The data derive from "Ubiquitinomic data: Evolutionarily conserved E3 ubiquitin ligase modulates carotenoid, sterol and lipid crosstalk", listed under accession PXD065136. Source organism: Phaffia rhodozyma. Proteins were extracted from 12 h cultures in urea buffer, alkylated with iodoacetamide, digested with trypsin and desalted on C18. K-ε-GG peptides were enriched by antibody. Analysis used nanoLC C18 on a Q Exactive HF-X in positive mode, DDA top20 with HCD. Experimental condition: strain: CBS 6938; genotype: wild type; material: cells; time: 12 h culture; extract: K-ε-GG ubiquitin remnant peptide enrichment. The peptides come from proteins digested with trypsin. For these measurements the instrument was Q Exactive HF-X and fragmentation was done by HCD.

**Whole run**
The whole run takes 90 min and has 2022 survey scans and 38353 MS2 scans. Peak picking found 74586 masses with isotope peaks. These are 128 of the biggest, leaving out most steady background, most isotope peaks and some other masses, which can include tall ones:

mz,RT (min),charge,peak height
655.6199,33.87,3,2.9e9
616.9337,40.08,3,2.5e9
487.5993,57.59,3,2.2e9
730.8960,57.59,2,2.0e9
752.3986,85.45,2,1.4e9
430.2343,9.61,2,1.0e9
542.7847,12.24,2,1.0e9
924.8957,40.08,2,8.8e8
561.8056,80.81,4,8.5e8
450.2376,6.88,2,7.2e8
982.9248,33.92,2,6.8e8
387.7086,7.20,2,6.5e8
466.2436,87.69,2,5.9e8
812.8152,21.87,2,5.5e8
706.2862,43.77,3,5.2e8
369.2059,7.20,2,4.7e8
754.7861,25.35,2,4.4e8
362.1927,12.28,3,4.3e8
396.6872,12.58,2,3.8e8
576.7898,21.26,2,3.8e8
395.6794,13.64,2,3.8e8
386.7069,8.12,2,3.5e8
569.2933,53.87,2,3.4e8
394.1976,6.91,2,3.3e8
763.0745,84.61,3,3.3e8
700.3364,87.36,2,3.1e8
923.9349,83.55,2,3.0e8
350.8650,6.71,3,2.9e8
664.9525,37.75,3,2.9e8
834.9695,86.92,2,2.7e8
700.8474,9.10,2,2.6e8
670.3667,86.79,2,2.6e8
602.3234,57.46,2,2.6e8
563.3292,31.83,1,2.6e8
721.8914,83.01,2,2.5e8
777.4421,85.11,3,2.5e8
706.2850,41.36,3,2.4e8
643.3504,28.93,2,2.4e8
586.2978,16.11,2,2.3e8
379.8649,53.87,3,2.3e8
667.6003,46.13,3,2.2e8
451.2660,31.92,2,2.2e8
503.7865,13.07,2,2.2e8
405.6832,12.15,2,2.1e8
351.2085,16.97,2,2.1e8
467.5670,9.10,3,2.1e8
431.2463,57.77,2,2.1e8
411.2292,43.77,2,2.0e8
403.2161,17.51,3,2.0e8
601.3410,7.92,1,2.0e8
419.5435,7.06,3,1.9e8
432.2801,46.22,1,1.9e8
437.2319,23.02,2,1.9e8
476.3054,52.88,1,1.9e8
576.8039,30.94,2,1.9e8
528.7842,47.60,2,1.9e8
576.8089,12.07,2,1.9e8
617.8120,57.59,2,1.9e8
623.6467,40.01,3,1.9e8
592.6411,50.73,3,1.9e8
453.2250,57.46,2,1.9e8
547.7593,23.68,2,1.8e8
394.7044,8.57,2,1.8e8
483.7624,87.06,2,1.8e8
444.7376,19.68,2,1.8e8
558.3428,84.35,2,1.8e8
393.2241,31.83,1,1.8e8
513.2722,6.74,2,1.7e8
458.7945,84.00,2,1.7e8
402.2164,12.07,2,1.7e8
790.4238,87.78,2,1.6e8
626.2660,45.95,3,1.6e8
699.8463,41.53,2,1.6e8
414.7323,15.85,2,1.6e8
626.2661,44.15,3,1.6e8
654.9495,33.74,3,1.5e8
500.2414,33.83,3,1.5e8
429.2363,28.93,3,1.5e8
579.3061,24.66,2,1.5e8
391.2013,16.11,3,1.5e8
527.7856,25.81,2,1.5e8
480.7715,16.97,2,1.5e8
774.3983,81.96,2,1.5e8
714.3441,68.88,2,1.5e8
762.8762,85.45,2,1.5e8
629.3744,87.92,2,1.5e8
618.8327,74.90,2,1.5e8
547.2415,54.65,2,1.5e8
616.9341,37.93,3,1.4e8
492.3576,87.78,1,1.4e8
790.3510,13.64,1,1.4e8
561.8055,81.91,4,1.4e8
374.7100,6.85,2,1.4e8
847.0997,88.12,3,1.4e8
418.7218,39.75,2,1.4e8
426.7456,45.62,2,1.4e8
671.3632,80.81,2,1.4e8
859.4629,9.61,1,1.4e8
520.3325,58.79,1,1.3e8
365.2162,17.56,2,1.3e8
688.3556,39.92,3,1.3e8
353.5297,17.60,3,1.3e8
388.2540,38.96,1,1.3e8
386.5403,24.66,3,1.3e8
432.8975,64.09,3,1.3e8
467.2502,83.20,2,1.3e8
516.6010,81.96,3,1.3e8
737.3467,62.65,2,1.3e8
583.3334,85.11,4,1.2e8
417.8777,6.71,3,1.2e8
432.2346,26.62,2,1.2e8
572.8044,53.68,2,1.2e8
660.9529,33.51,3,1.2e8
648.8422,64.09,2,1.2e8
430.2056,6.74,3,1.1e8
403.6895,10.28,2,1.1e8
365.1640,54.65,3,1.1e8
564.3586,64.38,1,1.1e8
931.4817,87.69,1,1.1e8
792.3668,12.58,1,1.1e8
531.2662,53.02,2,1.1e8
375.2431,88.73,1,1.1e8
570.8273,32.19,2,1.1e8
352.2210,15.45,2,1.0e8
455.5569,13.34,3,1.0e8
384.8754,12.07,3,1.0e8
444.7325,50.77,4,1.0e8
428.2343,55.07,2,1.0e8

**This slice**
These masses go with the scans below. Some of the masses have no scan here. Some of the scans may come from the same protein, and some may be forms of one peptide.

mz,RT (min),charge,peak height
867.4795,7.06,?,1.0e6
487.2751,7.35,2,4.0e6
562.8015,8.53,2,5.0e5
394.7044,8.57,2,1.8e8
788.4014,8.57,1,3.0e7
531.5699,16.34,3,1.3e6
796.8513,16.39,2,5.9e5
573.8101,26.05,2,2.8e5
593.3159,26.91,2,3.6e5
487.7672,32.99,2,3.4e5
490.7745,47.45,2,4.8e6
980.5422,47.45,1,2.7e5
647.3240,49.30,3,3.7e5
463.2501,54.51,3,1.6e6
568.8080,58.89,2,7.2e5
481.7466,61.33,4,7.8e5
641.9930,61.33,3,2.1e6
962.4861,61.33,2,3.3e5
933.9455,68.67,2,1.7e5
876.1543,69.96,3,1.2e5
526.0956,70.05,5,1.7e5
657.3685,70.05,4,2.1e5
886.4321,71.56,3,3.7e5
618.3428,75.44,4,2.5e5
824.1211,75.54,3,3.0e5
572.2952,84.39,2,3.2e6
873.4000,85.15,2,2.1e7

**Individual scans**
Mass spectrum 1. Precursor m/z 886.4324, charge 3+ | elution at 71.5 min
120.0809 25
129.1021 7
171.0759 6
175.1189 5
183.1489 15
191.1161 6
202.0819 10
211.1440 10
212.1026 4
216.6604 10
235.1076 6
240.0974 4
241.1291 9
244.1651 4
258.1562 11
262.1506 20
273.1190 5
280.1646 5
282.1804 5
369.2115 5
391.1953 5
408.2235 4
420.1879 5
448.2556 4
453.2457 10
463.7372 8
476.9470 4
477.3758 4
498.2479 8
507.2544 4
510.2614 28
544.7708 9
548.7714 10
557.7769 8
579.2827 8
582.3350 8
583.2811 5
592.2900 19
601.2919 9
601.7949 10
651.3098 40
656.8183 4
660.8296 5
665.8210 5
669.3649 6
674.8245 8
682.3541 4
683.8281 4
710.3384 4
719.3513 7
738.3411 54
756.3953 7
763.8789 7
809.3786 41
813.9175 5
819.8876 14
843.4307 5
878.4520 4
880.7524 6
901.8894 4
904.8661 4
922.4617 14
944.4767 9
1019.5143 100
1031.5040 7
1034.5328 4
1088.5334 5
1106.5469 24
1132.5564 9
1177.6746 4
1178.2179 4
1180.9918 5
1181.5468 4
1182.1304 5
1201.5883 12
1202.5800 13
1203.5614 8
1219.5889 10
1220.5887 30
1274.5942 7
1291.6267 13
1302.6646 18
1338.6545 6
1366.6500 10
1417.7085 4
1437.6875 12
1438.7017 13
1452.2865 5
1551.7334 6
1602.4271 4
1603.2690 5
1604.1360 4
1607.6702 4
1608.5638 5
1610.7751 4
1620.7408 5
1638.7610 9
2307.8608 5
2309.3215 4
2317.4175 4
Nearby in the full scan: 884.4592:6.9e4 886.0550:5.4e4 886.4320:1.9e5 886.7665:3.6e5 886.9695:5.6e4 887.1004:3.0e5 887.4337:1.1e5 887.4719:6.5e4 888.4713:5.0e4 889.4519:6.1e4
Assignment: TRPNLSSSTSTSFANSPLASPYESR [firm, 99%]
Explained peaks:
  120.0809 imm(F)
  175.1189 y1
  183.1489 internal PL-CO
  202.0819 internal NS
  211.1440 internal PL
  212.1026 internal PN
  235.1076 internal SF
  241.1291 b2-NH3
  258.1562 b2
  262.1506 y2
  273.1190 internal ANS
  282.1804 internal PLA
  369.2115 internal SPLA
  391.1953 y3
  420.1879 internal SFAN
  463.7372 b9-H2O²⁺
  507.2544 b10-H2O²⁺
  510.2614 y9²⁺
  544.7708 y10-H2O²⁺
  557.7769 b11-H2O²⁺
  582.3350 b5
  601.2919 b12-H2O²⁺
  601.7949 b12-H2O²⁺ isotope
  651.3098 y5
  669.3649 b6
  674.8245 b13-H2O²⁺
  683.8281 b13²⁺
  719.3513 b14²⁺
  738.3411 y6
  756.3953 b7
  809.3786 y7
  819.8876 b16²⁺
  843.4307 b8
  880.7524 precursor-NH3³⁺
  922.4617 y8
  944.4767 b9
  1019.5143 y9
  1031.5040 b10
  1088.5334 y10-H2O
  1106.5469 y10
  1132.5564 b11
  1201.5883 b12-H2O
  1203.5614 y11-NH3
  1219.5889 b12
  1220.5887 y11
  1274.5942 y12-NH3
  1291.6267 y12
  1338.6545 a13
  1366.6500 b13
  1437.6875 b14
  1438.7017 y13
  1551.7334 b15
  1610.7751 a16
  1638.7610 b16

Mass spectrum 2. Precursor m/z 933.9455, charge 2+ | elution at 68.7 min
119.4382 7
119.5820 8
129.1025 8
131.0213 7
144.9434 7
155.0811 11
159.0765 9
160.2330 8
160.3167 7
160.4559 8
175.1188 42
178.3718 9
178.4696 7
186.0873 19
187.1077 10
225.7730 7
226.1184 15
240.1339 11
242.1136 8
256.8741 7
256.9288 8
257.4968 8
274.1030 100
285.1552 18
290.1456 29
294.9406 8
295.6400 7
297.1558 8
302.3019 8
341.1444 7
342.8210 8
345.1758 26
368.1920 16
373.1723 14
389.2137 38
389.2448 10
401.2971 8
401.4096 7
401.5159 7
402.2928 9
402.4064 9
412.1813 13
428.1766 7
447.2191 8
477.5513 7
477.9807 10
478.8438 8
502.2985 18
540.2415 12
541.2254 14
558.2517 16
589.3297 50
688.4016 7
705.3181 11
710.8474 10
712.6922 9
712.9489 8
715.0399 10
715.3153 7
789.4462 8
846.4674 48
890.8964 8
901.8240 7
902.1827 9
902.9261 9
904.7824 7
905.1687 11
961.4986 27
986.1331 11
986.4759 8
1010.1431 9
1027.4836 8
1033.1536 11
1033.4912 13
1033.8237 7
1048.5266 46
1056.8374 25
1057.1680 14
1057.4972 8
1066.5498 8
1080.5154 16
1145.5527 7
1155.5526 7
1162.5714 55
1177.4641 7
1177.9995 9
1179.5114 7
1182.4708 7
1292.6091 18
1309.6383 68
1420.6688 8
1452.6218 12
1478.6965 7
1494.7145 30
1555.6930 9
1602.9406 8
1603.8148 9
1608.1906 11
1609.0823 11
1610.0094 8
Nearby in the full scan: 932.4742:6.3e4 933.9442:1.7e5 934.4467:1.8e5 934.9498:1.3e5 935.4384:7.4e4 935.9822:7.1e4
Assignment: TGDVGQFNSDGTVSIVDR [firm, 99%]
Explained peaks:
  159.0765 b2
  175.1188 y1
  186.0873 internal GQ
  187.1077 internal VS
  274.1030 b3
  285.1552 internal VGQ
  290.1456 y2
  345.1758 a4
  373.1723 b4
  389.2137 y3
  412.1813 b5-H2O
  502.2985 y4
  540.2415 b6-H2O
  541.2254 b6-NH3
  558.2517 b6
  589.3297 y5
  688.4016 y6
  705.3181 b7
  789.4462 y7
  846.4674 y8
  961.4986 y9
  1048.5266 y10
  1145.5527 y11-NH3
  1162.5714 y11
  1292.6091 y12-NH3
  1309.6383 y12
  1420.6688 y13-NH3
  1494.7145 y14

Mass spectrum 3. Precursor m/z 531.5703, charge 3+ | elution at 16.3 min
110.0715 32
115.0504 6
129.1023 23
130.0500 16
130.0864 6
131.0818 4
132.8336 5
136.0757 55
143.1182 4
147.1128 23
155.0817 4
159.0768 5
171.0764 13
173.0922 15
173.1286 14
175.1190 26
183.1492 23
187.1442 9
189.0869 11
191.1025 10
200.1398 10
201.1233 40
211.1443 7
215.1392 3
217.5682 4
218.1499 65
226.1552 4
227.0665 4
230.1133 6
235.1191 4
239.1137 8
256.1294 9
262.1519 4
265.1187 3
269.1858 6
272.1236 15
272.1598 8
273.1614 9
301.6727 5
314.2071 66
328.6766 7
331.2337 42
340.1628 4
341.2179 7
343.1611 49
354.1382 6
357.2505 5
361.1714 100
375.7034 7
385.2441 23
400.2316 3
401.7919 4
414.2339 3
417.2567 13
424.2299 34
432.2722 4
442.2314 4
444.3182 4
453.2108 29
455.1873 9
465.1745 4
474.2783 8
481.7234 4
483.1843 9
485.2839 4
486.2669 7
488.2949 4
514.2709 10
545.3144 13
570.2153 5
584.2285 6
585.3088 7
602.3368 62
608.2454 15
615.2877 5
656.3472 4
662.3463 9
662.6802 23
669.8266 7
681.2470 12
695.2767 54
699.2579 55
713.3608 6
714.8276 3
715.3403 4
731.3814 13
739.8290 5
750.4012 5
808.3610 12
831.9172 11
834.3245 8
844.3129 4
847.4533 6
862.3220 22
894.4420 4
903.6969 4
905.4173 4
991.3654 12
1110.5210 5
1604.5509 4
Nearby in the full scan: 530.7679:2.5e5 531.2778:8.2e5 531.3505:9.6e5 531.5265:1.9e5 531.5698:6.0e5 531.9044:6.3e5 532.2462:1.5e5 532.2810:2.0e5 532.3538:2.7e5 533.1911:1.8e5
Assignment: (+42.01)-SDTHTDYEANK(+114.04)R [firm, 99%]
Explained peaks:
  110.0715 imm(H)
  130.0500 b1
  136.0757 imm(Y)
  175.1190 y1
  227.0665 b2-H2O
  301.6727 y4²⁺
  340.1628 internal THT
  354.1382 internal DTH
  400.2316 y2-NH3
  417.2567 y2
  455.1873 a4
  465.1745 b4-H2O
  483.1843 b4
  514.2709 y3-NH3
  584.2285 b5
  585.3088 y4-NH3
  602.3368 y4
  615.2877 y9-H2O²⁺
  681.2470 b6-H2O
  699.2579 b6
  731.3814 y5
  834.3245 a7
  844.3129 b7-H2O
  862.3220 b7
  894.4420 y6
  991.3654 b8
  1110.5210 y8

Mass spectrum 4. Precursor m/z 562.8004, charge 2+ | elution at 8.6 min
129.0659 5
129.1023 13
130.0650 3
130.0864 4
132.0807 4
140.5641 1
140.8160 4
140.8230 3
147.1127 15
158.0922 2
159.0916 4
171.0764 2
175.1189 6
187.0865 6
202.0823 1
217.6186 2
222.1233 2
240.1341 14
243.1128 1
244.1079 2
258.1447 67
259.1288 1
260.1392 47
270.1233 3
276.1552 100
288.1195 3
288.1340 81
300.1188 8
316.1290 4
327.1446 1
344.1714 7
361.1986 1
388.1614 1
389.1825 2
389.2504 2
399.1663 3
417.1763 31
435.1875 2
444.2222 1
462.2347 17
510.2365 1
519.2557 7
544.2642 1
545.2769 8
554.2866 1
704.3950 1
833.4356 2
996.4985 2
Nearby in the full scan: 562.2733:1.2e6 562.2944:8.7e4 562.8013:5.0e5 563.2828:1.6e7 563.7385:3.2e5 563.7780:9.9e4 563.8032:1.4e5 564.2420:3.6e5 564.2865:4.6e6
Assignment: KYESDIK(+114.04)K [good, 90%]
Explained peaks:
  129.1023 y1-H2O
  130.0864 y1-NH3
  147.1127 y1
  389.2504 y2
  554.2866 precursor-NH3²⁺
  704.3950 y5
  833.4356 y6
  996.4985 y7

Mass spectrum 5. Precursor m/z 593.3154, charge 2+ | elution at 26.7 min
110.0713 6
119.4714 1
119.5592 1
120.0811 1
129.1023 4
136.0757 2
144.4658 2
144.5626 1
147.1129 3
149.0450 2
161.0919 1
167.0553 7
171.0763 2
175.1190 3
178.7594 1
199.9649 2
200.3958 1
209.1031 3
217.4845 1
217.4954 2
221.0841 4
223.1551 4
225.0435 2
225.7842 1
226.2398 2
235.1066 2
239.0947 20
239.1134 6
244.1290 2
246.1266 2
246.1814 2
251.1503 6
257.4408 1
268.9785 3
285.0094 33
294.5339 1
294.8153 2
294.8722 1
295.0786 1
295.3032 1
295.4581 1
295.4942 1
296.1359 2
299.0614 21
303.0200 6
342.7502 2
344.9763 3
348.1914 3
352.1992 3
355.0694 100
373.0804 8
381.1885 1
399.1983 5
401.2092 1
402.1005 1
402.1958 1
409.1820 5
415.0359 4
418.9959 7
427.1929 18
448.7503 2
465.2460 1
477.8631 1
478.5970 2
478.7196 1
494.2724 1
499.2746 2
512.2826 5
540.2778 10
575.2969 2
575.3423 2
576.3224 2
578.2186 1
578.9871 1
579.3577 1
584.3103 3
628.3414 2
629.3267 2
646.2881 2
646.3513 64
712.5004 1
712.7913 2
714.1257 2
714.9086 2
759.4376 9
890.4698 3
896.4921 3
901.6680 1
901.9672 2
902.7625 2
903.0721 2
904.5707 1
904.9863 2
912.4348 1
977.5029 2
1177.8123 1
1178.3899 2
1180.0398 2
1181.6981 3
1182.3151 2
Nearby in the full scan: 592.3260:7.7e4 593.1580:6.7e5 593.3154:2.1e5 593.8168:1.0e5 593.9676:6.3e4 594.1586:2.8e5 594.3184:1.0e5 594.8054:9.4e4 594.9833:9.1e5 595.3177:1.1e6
Assignment: TSTHIPTVSSR [firm, 99%]
Explained peaks:
  110.0713 imm(H)
  161.0919 a2
  171.0763 b2-H2O
  175.1190 y1
  352.1992 internal THI
  399.1983 a4
  409.1820 b4-H2O
  427.1929 b4
  448.7503 y8²⁺
  499.2746 y9²⁺
  512.2826 a5
  540.2778 b5
  584.3103 precursor-H2O²⁺
  628.3414 y6-H2O
  629.3267 y6-NH3
  646.3513 y6
  759.4376 y7
  896.4921 y8

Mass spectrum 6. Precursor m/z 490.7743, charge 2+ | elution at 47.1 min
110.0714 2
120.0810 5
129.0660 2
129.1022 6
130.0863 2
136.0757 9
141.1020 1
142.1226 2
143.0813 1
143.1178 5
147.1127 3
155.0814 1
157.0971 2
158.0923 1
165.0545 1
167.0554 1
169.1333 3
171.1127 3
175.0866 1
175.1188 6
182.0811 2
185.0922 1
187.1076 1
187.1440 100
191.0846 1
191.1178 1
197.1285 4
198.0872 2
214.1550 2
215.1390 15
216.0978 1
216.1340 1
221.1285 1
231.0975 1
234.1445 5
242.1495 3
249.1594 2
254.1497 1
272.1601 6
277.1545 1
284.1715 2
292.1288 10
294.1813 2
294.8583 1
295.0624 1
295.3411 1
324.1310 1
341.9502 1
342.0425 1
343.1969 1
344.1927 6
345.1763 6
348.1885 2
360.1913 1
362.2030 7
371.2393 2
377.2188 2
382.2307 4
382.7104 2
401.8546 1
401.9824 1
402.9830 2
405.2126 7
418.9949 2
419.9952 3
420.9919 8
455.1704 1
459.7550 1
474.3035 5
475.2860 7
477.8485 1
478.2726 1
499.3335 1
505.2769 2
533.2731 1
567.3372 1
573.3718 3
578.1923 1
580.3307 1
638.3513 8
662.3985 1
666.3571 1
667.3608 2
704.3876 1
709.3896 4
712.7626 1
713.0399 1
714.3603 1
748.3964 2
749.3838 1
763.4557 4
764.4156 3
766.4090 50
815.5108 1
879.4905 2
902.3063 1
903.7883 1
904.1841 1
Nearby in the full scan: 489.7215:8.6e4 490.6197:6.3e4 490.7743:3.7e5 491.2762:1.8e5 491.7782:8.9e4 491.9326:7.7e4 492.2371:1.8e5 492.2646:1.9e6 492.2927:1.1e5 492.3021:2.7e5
Assignment: TLGAYLQSK [firm, 99%]
Explained peaks:
  129.0660 internal GA
  129.1022 y1-H2O
  130.0863 y1-NH3
  136.0757 imm(Y)
  143.1178 internal LG-CO
  147.1127 y1
  171.1127 internal LG
  187.1440 a2
  197.1285 b2-H2O
  198.0872 internal QS-H2O
  214.1550 internal LQ-CO
  215.1390 b2
  216.0978 internal QS
  216.1340 y2-H2O
  234.1445 y2
  242.1495 internal LQ
  249.1594 internal YL-CO
  254.1497 b3-H2O
  272.1601 b3
  277.1545 internal YL
  292.1288 internal GAY
  343.1969 b4
  344.1927 y3-H2O
  345.1763 y3-NH3
  348.1885 internal AYL
  362.2030 y3
  405.2126 internal YLQ
  475.2860 y4
  638.3513 y5
  709.3896 y6
  748.3964 y7-H2O
  749.3838 y7-NH3
  766.4090 y7
  879.4905 y8

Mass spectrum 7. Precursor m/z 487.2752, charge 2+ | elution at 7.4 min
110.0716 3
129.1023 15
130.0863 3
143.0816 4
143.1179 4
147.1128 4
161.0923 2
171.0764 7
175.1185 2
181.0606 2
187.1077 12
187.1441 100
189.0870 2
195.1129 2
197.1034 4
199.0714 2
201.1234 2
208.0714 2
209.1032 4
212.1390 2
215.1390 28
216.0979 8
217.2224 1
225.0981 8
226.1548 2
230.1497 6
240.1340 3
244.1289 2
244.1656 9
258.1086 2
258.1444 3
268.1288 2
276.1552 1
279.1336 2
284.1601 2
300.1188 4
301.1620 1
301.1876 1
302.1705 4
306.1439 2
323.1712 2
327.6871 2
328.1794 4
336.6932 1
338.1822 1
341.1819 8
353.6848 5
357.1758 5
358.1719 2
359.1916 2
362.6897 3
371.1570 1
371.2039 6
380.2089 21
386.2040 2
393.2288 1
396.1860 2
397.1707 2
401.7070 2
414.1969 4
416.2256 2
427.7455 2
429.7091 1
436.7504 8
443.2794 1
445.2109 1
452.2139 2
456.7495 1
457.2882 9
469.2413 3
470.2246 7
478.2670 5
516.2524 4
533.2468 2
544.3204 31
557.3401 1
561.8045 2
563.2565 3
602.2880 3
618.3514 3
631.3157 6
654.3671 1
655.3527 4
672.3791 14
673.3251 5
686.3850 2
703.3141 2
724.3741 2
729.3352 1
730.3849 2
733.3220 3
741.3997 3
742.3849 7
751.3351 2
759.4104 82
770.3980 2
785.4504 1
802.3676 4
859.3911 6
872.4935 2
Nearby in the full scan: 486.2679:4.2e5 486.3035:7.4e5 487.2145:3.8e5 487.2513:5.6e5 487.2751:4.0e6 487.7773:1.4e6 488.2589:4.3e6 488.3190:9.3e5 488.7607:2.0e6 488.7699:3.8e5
Assignment: TLSQSGRPK [firm, 99%]
Explained peaks:
  129.1023 y1-H2O
  130.0863 y1-NH3
  147.1128 y1
  187.1441 a2
  201.1234 internal LS
  215.1390 b2
  216.0979 internal SQ
  226.1548 y2-H2O
  244.1656 y2
  284.1601 b3-H2O
  301.1620 internal SGR
  302.1705 b3
  327.6871 y6-H2O²⁺
  328.1794 y6-NH3²⁺
  336.6932 y6²⁺
  371.2039 y7-H2O²⁺
  380.2089 y7²⁺
  427.7455 y8-H2O²⁺
  436.7504 y8²⁺
  457.2882 y4
  478.2670 precursor-H2O²⁺
  544.3204 y5
  654.3671 y6-H2O
  655.3527 y6-NH3
  672.3791 y6
  730.3849 b7
  741.3997 y7-H2O
  742.3849 y7-NH3
  759.4104 y7
  872.4935 y8

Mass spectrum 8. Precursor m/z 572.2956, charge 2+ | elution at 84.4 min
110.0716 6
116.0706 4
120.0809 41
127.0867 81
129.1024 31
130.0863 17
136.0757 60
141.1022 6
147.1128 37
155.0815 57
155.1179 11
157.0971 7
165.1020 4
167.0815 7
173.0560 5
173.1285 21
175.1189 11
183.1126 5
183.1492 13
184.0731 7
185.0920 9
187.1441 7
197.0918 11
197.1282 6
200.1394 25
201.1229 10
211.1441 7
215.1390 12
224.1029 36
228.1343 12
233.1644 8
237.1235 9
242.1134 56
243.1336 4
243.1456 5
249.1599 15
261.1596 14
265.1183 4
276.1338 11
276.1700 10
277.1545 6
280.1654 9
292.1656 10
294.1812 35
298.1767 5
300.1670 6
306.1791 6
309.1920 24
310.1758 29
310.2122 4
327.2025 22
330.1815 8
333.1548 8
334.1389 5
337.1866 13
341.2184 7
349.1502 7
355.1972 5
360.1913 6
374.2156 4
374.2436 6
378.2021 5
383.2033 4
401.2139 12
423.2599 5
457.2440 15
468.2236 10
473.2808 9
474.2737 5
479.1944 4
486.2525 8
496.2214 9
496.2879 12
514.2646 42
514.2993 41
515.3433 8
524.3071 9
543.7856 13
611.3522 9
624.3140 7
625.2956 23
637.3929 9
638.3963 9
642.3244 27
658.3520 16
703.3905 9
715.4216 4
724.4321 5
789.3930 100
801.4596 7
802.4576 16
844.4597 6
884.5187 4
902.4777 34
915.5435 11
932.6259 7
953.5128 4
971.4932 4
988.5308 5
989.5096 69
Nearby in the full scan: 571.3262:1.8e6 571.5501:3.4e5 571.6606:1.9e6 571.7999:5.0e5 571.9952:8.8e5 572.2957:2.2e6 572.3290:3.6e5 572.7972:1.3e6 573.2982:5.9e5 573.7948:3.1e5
Assignment: GPSLFQGYFK [firm, 99%]
Explained peaks:
  120.0809 imm(F)
  127.0867 a2
  129.1024 y1-H2O
  130.0863 y1-NH3
  136.0757 imm(Y)
  147.1128 y1
  155.0815 b2
  157.0971 internal PS-CO
  167.0815 internal PS-H2O
  173.1285 internal SL-CO
  183.1126 internal SL-H2O
  185.0920 internal PS
  201.1229 internal SL
  224.1029 b3-H2O
  233.1644 internal LF-CO
  242.1134 b3
  261.1596 internal LF
  276.1338 internal FQ
  276.1700 y2-H2O
  277.1545 y2-NH3
  280.1654 internal PSL-H2O
  294.1812 y2
  298.1767 internal PSL
  327.2025 a4
  333.1548 internal FQG
  337.1866 b4-H2O
  349.1502 internal QGY
  355.1972 b4
  457.2440 y3
  486.2525 y8-H2O²⁺
  496.2214 internal FQGY
  514.2646 y4
  543.7856 y9²⁺
  625.2956 y5-NH3
  642.3244 y5
  789.3930 y6
  902.4777 y7
  971.4932 y8-H2O
  989.5096 y8
Looks chimeric with: NIIVWQLTR, 2+, precursor 571.84. Ions: y1 175.1189, b2 228.1343, b3 341.2184, y5 703.3905, y6 802.4576, y7 915.5435

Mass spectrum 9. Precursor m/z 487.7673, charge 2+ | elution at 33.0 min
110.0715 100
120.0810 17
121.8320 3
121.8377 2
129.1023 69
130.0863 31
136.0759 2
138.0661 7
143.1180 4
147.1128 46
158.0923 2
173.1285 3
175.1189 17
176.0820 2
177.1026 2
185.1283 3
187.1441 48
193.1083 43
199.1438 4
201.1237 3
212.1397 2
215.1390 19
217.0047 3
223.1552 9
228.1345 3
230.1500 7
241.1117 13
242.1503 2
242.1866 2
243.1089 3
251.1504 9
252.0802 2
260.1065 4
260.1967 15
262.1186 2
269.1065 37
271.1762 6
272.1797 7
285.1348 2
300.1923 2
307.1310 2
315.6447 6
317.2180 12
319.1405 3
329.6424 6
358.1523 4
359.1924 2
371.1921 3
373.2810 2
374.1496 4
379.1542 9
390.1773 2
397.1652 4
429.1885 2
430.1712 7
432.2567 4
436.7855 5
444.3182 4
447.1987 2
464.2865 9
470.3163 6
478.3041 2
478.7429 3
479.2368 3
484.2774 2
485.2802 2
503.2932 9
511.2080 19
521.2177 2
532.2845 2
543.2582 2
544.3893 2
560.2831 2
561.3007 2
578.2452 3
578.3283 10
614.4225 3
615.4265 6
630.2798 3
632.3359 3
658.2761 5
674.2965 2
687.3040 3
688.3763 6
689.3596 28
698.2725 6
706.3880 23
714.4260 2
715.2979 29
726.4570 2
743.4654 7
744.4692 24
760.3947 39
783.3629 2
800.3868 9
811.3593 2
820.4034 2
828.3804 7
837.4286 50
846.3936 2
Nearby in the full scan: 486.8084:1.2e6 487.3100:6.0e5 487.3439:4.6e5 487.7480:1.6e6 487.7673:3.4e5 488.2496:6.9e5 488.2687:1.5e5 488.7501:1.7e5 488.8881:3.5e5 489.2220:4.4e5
Assignment: TLAGEAGISR [firm, 99%]
Explained peaks:
  158.0923 y1-NH3
  175.1189 y1
  187.1441 a2
  215.1390 b2
  432.2567 y4
  485.2802 y5-H2O
  503.2932 y5
  632.3359 y6
  689.3596 y7
  760.3947 y8
Looks chimeric with: HMQNFGLK, 2+, precursor 487.75. Ions: y1 147.1128, y2 260.1967, b2 269.1065, y3 317.2180, b3 397.1652, y4 464.2865, b4 511.2080, y5 578.3283, b5 658.2761, y6 706.3880, b6 715.2979, b7 828.3804, y7 837.4286

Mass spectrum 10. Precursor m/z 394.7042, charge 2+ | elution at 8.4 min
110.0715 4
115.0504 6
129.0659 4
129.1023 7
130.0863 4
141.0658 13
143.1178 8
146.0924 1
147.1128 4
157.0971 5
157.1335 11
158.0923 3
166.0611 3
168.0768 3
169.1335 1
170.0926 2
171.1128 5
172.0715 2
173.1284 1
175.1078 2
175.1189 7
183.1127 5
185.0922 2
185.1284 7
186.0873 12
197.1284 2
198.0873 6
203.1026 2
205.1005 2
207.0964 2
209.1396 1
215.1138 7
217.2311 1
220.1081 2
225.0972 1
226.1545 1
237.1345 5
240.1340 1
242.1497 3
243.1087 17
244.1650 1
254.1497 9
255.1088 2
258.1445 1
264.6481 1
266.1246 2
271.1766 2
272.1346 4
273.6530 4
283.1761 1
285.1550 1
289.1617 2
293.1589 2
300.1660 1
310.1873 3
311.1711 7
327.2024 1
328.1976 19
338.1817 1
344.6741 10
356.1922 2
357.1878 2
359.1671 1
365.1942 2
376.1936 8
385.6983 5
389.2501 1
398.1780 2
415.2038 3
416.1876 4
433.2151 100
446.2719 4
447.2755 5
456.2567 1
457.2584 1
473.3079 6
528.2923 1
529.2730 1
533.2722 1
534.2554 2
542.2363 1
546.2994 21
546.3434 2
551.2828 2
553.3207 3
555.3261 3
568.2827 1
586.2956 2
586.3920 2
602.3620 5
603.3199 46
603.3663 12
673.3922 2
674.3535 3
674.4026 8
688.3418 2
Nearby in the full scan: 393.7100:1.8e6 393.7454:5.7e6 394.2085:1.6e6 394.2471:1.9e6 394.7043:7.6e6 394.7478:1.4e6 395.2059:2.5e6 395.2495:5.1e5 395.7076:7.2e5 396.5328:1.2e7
Assignment: GGAGLGSNR [firm, 99%]
Explained peaks:
  115.0504 b2
  129.0659 internal GA
  143.1178 internal GL-CO
  158.0923 a3
  168.0768 b3-H2O
  171.1128 internal GL
  175.1189 y1
  186.0873 b3
  215.1138 a4
  225.0972 b4-H2O
  240.1340 internal LGS-H2O
  242.1497 internal AGL
  243.1087 b4
  258.1445 internal LGS
  264.6481 y5-H2O²⁺
  272.1346 y2-NH3
  273.6530 y5²⁺
  289.1617 y2
  293.1589 y6-H2O²⁺
  328.1976 a5
  338.1817 b5-H2O
  356.1922 b5
  357.1878 y8-H2O²⁺
  359.1671 y3-NH3
  376.1936 y3
  385.6983 precursor-H2O²⁺
  415.2038 y4-H2O
  416.1876 y4-NH3
  433.2151 y4
  528.2923 y5-H2O
  529.2730 y5-NH3
  546.2994 y5
  586.2956 y6-NH3
  603.3199 y6
  674.3535 y7

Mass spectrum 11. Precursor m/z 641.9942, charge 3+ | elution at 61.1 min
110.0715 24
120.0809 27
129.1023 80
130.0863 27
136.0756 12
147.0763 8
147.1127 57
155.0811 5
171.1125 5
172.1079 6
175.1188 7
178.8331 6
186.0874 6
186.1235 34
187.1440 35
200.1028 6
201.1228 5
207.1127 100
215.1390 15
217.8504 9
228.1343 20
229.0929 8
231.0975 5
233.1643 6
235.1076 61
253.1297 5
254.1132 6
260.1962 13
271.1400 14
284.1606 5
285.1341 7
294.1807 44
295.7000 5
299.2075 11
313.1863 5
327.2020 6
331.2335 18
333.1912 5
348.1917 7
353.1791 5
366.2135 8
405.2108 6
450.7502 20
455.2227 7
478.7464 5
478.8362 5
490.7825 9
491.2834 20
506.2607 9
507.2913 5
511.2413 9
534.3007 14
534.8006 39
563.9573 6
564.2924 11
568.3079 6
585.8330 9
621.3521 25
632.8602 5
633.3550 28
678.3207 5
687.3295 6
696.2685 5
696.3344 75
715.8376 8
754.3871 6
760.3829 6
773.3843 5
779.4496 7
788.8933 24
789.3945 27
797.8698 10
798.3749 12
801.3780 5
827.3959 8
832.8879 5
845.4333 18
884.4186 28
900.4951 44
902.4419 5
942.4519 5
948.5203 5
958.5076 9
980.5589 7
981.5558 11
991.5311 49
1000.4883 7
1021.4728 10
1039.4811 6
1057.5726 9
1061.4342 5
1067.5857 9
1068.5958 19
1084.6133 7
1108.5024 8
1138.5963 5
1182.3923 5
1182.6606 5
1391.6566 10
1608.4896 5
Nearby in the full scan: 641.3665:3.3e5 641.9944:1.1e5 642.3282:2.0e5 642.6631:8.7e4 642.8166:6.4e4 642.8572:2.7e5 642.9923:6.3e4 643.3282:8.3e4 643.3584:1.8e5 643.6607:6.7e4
Assignment: SFIGKPSVSHGSMYDALK [firm, 99%]
Explained peaks:
  110.0715 imm(H)
  120.0809 imm(F)
  129.1023 y1-H2O
  130.0863 y1-NH3
  136.0756 imm(Y)
  147.1127 y1
  207.1127 a2
  235.1076 b2
  260.1962 y2
  284.1606 internal PSV
  299.2075 internal IGK
  313.1863 internal KPS
  331.2335 y3
  348.1917 b3
  405.2108 b4
  511.2413 y9²⁺
  563.9573 y16³⁺
  564.2924 y16³⁺ isotope
  687.3295 y13-H2O²⁺
  696.3344 y13²⁺
  760.3829 y14²⁺
  788.8933 y15²⁺
  789.3945 y15²⁺ isotope
  827.3959 y7
  832.8879 b16²⁺
  845.4333 y16²⁺
  884.4186 y8
  1021.4728 y9
  1108.5024 y10
  1391.6566 y13

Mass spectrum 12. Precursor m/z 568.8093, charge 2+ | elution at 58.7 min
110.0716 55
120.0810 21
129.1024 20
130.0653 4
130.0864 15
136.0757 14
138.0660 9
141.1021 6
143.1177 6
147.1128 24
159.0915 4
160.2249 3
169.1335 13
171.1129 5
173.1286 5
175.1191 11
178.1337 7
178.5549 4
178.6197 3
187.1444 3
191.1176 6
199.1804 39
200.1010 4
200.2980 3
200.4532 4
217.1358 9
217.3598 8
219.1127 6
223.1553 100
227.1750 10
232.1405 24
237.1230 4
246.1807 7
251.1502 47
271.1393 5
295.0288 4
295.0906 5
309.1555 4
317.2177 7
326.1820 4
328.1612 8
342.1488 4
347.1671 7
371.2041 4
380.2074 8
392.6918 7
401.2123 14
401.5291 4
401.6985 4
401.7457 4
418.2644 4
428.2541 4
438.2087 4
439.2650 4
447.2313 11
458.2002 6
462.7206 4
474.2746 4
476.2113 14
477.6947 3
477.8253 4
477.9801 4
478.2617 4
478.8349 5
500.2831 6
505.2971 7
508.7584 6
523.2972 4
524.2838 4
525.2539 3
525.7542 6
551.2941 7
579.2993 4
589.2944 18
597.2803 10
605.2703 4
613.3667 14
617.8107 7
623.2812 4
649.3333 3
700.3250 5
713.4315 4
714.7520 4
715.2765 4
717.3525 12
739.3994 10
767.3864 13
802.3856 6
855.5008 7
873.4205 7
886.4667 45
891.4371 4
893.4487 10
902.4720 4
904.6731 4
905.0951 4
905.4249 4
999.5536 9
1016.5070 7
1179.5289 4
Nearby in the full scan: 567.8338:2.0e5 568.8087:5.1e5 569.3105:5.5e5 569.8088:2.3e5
Assignment: HIFSFSTAVK [firm, 99%]
Explained peaks:
  110.0716 imm(H)
  120.0810 imm(F)
  129.1024 y1-H2O
  130.0864 y1-NH3
  143.1177 internal AV-CO
  147.1128 y1
  171.1129 internal AV
  223.1553 a2
  246.1807 y2
  251.1502 b2
  317.2177 y3
  380.2074 b3-H2O
  401.6985 b7-H2O²⁺
  418.2644 y4
  500.2831 y9²⁺
  505.2971 y5
  739.3994 y7
  802.3856 b7-H2O
  873.4205 b8-H2O
  886.4667 y8
  891.4371 b8
  999.5536 y9

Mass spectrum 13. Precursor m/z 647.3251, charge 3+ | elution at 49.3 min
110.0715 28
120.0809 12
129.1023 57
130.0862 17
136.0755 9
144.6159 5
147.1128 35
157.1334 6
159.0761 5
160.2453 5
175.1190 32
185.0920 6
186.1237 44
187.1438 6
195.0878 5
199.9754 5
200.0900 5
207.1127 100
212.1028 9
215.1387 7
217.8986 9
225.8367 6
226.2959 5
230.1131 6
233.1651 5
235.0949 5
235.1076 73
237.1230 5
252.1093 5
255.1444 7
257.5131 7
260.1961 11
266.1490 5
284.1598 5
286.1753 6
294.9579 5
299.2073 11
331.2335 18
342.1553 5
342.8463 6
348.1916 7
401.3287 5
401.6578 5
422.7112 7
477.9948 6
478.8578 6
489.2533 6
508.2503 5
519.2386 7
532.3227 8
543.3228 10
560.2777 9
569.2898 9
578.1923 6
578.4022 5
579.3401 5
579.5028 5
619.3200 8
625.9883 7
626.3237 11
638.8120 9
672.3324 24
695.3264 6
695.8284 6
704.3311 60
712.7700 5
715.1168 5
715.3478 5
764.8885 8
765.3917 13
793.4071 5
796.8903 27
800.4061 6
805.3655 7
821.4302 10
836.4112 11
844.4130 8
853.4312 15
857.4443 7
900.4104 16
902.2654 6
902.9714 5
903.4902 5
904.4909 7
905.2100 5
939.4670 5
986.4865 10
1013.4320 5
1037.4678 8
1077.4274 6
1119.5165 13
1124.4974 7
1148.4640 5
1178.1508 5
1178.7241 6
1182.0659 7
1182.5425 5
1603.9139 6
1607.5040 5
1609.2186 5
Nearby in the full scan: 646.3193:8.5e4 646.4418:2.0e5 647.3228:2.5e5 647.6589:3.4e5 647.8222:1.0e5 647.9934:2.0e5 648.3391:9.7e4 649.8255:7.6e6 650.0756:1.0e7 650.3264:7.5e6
Against scan 11, the neutral mass is about 15.99 Da heavier. Recurring here: that scan's b2, b3, y1, y2 and y3. Moved by the same mass, divided by the ion's charge: scan 11's y8 to 900.4104, y9 to 1037.4678, y9²⁺ to 519.2386, y10 to 1124.4974, y13²⁺ to 704.3311.
Assignment: SFIGKPSVSHGSM(+15.99)YDALK [firm, 99%]
Explained peaks:
  110.0715 imm(H)
  120.0809 imm(F)
  129.1023 y1-H2O
  130.0862 y1-NH3
  136.0755 imm(Y)
  147.1128 y1
  185.0920 internal PS
  186.1237 internal GK
  195.0878 internal HG
  207.1127 a2
  235.1076 b2
  260.1961 y2
  266.1490 internal PSV-H2O
  284.1598 internal PSV
  299.2073 internal IGK
  331.2335 y3
  348.1916 b3
  508.2503 internal PSVSH
  519.2386 y9²⁺
  569.2898 y16³⁺
  625.9883 precursor-CH4SO³⁺
  626.3237 precursor-CH4SO³⁺ isotope
  672.3324 y13-CH4SO²⁺
  695.3264 y13-H2O²⁺
  695.8284 y13-H2O²⁺ isotope
  704.3311 y13²⁺
  764.8885 y15-CH4SO²⁺
  765.3917 y15-CH4SO²⁺ isotope
  796.8903 y15²⁺
  805.3655 b15²⁺
  821.4302 y16-CH4SO²⁺
  836.4112 y8-CH4SO
  853.4312 y16²⁺
  900.4104 y8
  903.4902 b9
  1037.4678 y9
  1124.4974 y10

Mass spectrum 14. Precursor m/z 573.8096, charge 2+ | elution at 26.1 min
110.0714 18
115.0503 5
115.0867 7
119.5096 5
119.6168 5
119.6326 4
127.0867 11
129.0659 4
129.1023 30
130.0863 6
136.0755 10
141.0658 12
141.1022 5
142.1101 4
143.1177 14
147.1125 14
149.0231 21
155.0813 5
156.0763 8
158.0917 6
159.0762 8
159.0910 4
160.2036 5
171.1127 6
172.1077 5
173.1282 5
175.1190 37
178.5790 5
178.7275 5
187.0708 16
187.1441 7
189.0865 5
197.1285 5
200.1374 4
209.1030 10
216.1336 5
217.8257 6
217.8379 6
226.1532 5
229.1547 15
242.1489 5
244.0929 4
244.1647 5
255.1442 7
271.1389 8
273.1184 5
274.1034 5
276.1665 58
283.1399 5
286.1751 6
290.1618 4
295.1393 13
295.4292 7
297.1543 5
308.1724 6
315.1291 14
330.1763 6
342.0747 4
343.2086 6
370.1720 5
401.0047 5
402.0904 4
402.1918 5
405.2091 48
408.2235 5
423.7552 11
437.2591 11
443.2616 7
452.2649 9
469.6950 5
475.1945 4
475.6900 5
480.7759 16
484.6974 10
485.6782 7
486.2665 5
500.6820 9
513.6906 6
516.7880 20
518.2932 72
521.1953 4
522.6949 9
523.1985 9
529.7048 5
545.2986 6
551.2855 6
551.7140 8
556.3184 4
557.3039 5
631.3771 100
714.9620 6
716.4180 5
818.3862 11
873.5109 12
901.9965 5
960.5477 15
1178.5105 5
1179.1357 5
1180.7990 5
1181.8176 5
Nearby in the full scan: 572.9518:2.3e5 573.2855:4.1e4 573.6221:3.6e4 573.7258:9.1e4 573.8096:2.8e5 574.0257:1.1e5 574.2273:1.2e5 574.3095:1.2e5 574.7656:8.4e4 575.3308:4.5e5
Assignment: ADSK(+114.04)LLETR [firm, 99%]
Explained peaks:
  158.0917 y1-NH3
  159.0762 a2
  175.1190 y1
  187.0708 b2
  274.1034 b3
  276.1665 y2
  405.2091 y3
  437.2591 y6²⁺
  443.2616 internal SK(+114.04)L
  480.7759 y7²⁺
  518.2932 y4
  631.3771 y5
  873.5109 y6
  960.5477 y7

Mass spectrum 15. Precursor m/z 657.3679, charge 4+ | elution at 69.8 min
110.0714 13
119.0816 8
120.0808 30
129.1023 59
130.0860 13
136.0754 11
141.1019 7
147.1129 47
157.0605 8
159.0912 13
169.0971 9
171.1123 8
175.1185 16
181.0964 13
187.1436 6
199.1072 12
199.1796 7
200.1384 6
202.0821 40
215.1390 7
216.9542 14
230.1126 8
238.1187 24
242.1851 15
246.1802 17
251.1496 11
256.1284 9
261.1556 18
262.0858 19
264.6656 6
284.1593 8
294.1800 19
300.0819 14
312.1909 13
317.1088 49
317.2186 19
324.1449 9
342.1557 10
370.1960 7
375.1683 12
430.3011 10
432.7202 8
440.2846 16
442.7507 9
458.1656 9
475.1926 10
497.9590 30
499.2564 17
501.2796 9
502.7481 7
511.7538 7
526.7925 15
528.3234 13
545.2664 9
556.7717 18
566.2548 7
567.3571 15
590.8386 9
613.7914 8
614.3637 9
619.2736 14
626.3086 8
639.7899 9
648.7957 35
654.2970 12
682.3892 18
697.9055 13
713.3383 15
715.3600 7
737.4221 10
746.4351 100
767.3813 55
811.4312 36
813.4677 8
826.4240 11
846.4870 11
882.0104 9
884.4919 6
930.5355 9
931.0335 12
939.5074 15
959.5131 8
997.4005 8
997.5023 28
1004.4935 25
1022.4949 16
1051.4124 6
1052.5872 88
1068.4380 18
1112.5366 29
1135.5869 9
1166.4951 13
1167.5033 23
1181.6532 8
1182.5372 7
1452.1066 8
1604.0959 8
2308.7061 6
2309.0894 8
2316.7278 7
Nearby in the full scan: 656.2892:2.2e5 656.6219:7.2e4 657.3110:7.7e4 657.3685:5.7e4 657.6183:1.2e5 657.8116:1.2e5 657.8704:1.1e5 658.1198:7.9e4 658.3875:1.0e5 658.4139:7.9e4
Assignment: GFHPTNLPASLPTLKPAGPTTPQKR [firm, 99%]
Explained peaks:
  110.0714 imm(H)
  120.0808 imm(F)
  175.1185 y1
  238.1187 internal PAS-H2O
  256.1284 internal PAS
  264.6656 y4²⁺
  294.1800 internal LPT-H2O
  312.1909 internal LPT
  324.1449 b3-H2O
  342.1557 b3
  432.7202 b8²⁺
  440.2846 internal PTLK
  442.7507 y8²⁺
  497.9590 y14³⁺
  502.7481 b10-H2O²⁺
  511.7538 b10²⁺
  526.7925 y10²⁺
  528.3234 y4
  590.8386 y11²⁺
  654.2970 b6
  697.9055 y13²⁺
  737.4221 y14-H2O²⁺
  746.4351 y14²⁺
  767.3813 b7
  846.4870 y16²⁺
  882.0104 y17²⁺
  884.4919 y8
  930.5355 y18²⁺
  931.0335 y18²⁺ isotope
  1004.4935 b10-H2O
  1022.4949 b10
  1052.5872 y10
  1135.5869 b11

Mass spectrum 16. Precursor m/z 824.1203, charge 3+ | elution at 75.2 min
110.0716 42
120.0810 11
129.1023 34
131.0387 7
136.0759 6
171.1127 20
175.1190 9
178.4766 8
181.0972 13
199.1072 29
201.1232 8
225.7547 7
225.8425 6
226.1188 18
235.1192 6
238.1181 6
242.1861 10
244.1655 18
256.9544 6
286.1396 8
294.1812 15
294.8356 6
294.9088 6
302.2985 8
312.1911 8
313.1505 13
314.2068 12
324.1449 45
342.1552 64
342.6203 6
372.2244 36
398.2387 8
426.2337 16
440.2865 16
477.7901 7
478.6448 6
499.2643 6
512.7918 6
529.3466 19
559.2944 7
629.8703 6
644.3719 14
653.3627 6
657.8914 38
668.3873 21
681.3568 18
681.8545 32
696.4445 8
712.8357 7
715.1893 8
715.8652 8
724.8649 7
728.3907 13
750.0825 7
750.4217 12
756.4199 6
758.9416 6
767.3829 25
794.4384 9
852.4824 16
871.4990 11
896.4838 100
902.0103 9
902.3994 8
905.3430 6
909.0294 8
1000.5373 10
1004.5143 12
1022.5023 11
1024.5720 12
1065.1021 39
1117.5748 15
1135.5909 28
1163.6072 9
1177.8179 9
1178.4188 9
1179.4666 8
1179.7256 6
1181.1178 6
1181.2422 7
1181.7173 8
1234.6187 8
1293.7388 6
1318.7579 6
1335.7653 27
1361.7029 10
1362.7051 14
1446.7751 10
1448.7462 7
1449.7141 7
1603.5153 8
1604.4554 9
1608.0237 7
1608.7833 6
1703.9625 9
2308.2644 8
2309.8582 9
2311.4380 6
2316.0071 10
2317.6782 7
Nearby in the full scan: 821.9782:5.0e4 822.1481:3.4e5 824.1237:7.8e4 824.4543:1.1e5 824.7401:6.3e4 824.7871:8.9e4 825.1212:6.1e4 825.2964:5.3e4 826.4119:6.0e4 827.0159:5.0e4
Against scan 15, the neutral mass is about 156.10 Da lighter. The peaks in common include scan 15's b3, b7, b10 and b11. Shifted by that mass, divided by the ion's charge: scan 15's y4 to 372.2244 (y3 here), y8 to 728.3907 (y7 here), y10 to 896.4838 (y9 here), y11²⁺ to 512.7918 (y10²⁺ here), y14²⁺ to 668.3873 (y13²⁺ here).
Assignment: GFHPTNLPASLPTLKPAGPTTPQK [good, 90%]
Explained peaks:
  110.0716 imm(H)
  120.0810 imm(F)
  129.1023 y1-H2O
  171.1127 internal PT-CO
  181.0972 internal PT-H2O
  199.1072 internal PT
  201.1232 internal SL
  226.1188 internal PQ
  235.1192 internal HP
  242.1861 internal LK
  294.1812 internal LPT-H2O
  312.1911 internal LPT
  313.1505 internal PTN
  324.1449 b3-H2O
  342.1552 b3
  372.2244 y3
  426.2337 internal PTNL
  440.2865 internal PTLK
  512.7918 y10²⁺
  559.2944 b11-H2O²⁺
  653.3627 y6-H2O
  668.3873 y13²⁺
  728.3907 y7
  767.3829 b7
  852.4824 y17²⁺
  896.4838 y9
  909.0294 y18²⁺
  1022.5023 b10
  1024.5720 y10
  1065.1021 y21²⁺
  1117.5748 b11-H2O
  1135.5909 b11
  1335.7653 y13
  1446.7751 b14
  1703.9625 y17

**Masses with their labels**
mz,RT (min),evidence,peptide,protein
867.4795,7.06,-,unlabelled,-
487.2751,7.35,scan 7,TLSQSGRPK,Mfs general substrate transporter (A0A0F7SGM1)
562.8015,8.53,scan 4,KYESDIK(+114.04)K,Acyl-CoA synthetase (A0A0F7SYE8)
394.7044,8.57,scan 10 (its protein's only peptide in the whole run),GGAGLGSNR,"Tuftelin-interacting protein TIP39, contains G-patch domain (A0A0F7SWP4) (rests on one peptide)"
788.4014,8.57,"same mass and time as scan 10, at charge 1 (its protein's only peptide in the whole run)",GGAGLGSNR,"Tuftelin-interacting protein TIP39, contains G-patch domain (A0A0F7SWP4) (rests on one peptide)"
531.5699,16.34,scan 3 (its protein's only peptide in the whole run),(+42.01)-SDTHTDYEANK(+114.04)R,Predicted transporter (Major facilitator superfamily) (A0A0F7SMA6) (rests on one peptide)
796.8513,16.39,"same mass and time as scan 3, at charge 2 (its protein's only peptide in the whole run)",(+42.01)-SDTHTDYEANK(+114.04)R,Predicted transporter (Major facilitator superfamily) (A0A0F7SMA6) (rests on one peptide)
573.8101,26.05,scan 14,ADSK(+114.04)LLETR,Mfs general substrate transporter (A0A0F7SGM1)
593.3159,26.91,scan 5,TSTHIPTVSSR,Nuclear pore complex protein (A0A0F7SM88)
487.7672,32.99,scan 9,TLAGEAGISR,Nuclear pore complex protein (A0A0F7SM88)
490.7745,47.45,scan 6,TLGAYLQSK,Phosphatidate cytidylyltransferase (A0A0F7SGJ0)
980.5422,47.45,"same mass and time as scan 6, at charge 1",TLGAYLQSK,Phosphatidate cytidylyltransferase (A0A0F7SGJ0)
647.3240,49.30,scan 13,SFIGKPSVSHGSM(+15.99)YDALK,Phosphatidate cytidylyltransferase (A0A0F7SGJ0)
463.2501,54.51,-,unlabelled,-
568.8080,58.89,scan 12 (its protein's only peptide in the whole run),HIFSFSTAVK,Uncharacterized conserved protein (A0A0F7SLT3) (rests on one peptide)
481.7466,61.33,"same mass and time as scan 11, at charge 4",SFIGKPSVSHGSMYDALK,Phosphatidate cytidylyltransferase (A0A0F7SGJ0)
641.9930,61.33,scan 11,SFIGKPSVSHGSMYDALK,Phosphatidate cytidylyltransferase (A0A0F7SGJ0)
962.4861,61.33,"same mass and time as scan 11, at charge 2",SFIGKPSVSHGSMYDALK,Phosphatidate cytidylyltransferase (A0A0F7SGJ0)
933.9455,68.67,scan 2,TGDVGQFNSDGTVSIVDR,Acyl-CoA synthetase (A0A0F7SYE8)
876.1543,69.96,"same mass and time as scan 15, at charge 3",GFHPTNLPASLPTLKPAGPTTPQKR,Phosphatidate cytidylyltransferase (A0A0F7SGJ0)
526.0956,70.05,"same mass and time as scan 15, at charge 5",GFHPTNLPASLPTLKPAGPTTPQKR,Phosphatidate cytidylyltransferase (A0A0F7SGJ0)
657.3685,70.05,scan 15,GFHPTNLPASLPTLKPAGPTTPQKR,Phosphatidate cytidylyltransferase (A0A0F7SGJ0)
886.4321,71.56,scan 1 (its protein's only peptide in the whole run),TRPNLSSSTSTSFANSPLASPYESR,Uncharacterized protein (A0A0F7SRG9) (rests on one peptide)
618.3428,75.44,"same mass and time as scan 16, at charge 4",GFHPTNLPASLPTLKPAGPTTPQK,Phosphatidate cytidylyltransferase (A0A0F7SGJ0)
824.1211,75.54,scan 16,GFHPTNLPASLPTLKPAGPTTPQK,Phosphatidate cytidylyltransferase (A0A0F7SGJ0)
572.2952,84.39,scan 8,GPSLFQGYFK,Acyl-CoA synthetase (A0A0F7SYE8)
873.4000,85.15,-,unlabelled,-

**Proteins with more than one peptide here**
- Scans 2, 4 and 8: 3 peptides of Acyl-CoA synthetase (A0A0F7SYE8, Phaffia rhodozyma). These scans cover residues 504-513, 533-550 and 682-689 of its 693 residues.
- Scans 5 and 9: 2 peptides of Nuclear pore complex protein (A0A0F7SM88, Phaffia rhodozyma). These scans cover residues 103-112 and 204-214 of its 1131 residues.
- Scans 6, 11, 13, 15 and 16: 4 peptides of Phosphatidate cytidylyltransferase (A0A0F7SGJ0, Phaffia rhodozyma). These scans cover residues 15-32, 213-237 and 660-668 of its 672 residues.
- Scans 7 and 14: 2 peptides of Mfs general substrate transporter (A0A0F7SGM1, Phaffia rhodozyma). These scans cover residues 83-91 and 97-105 of its 634 residues.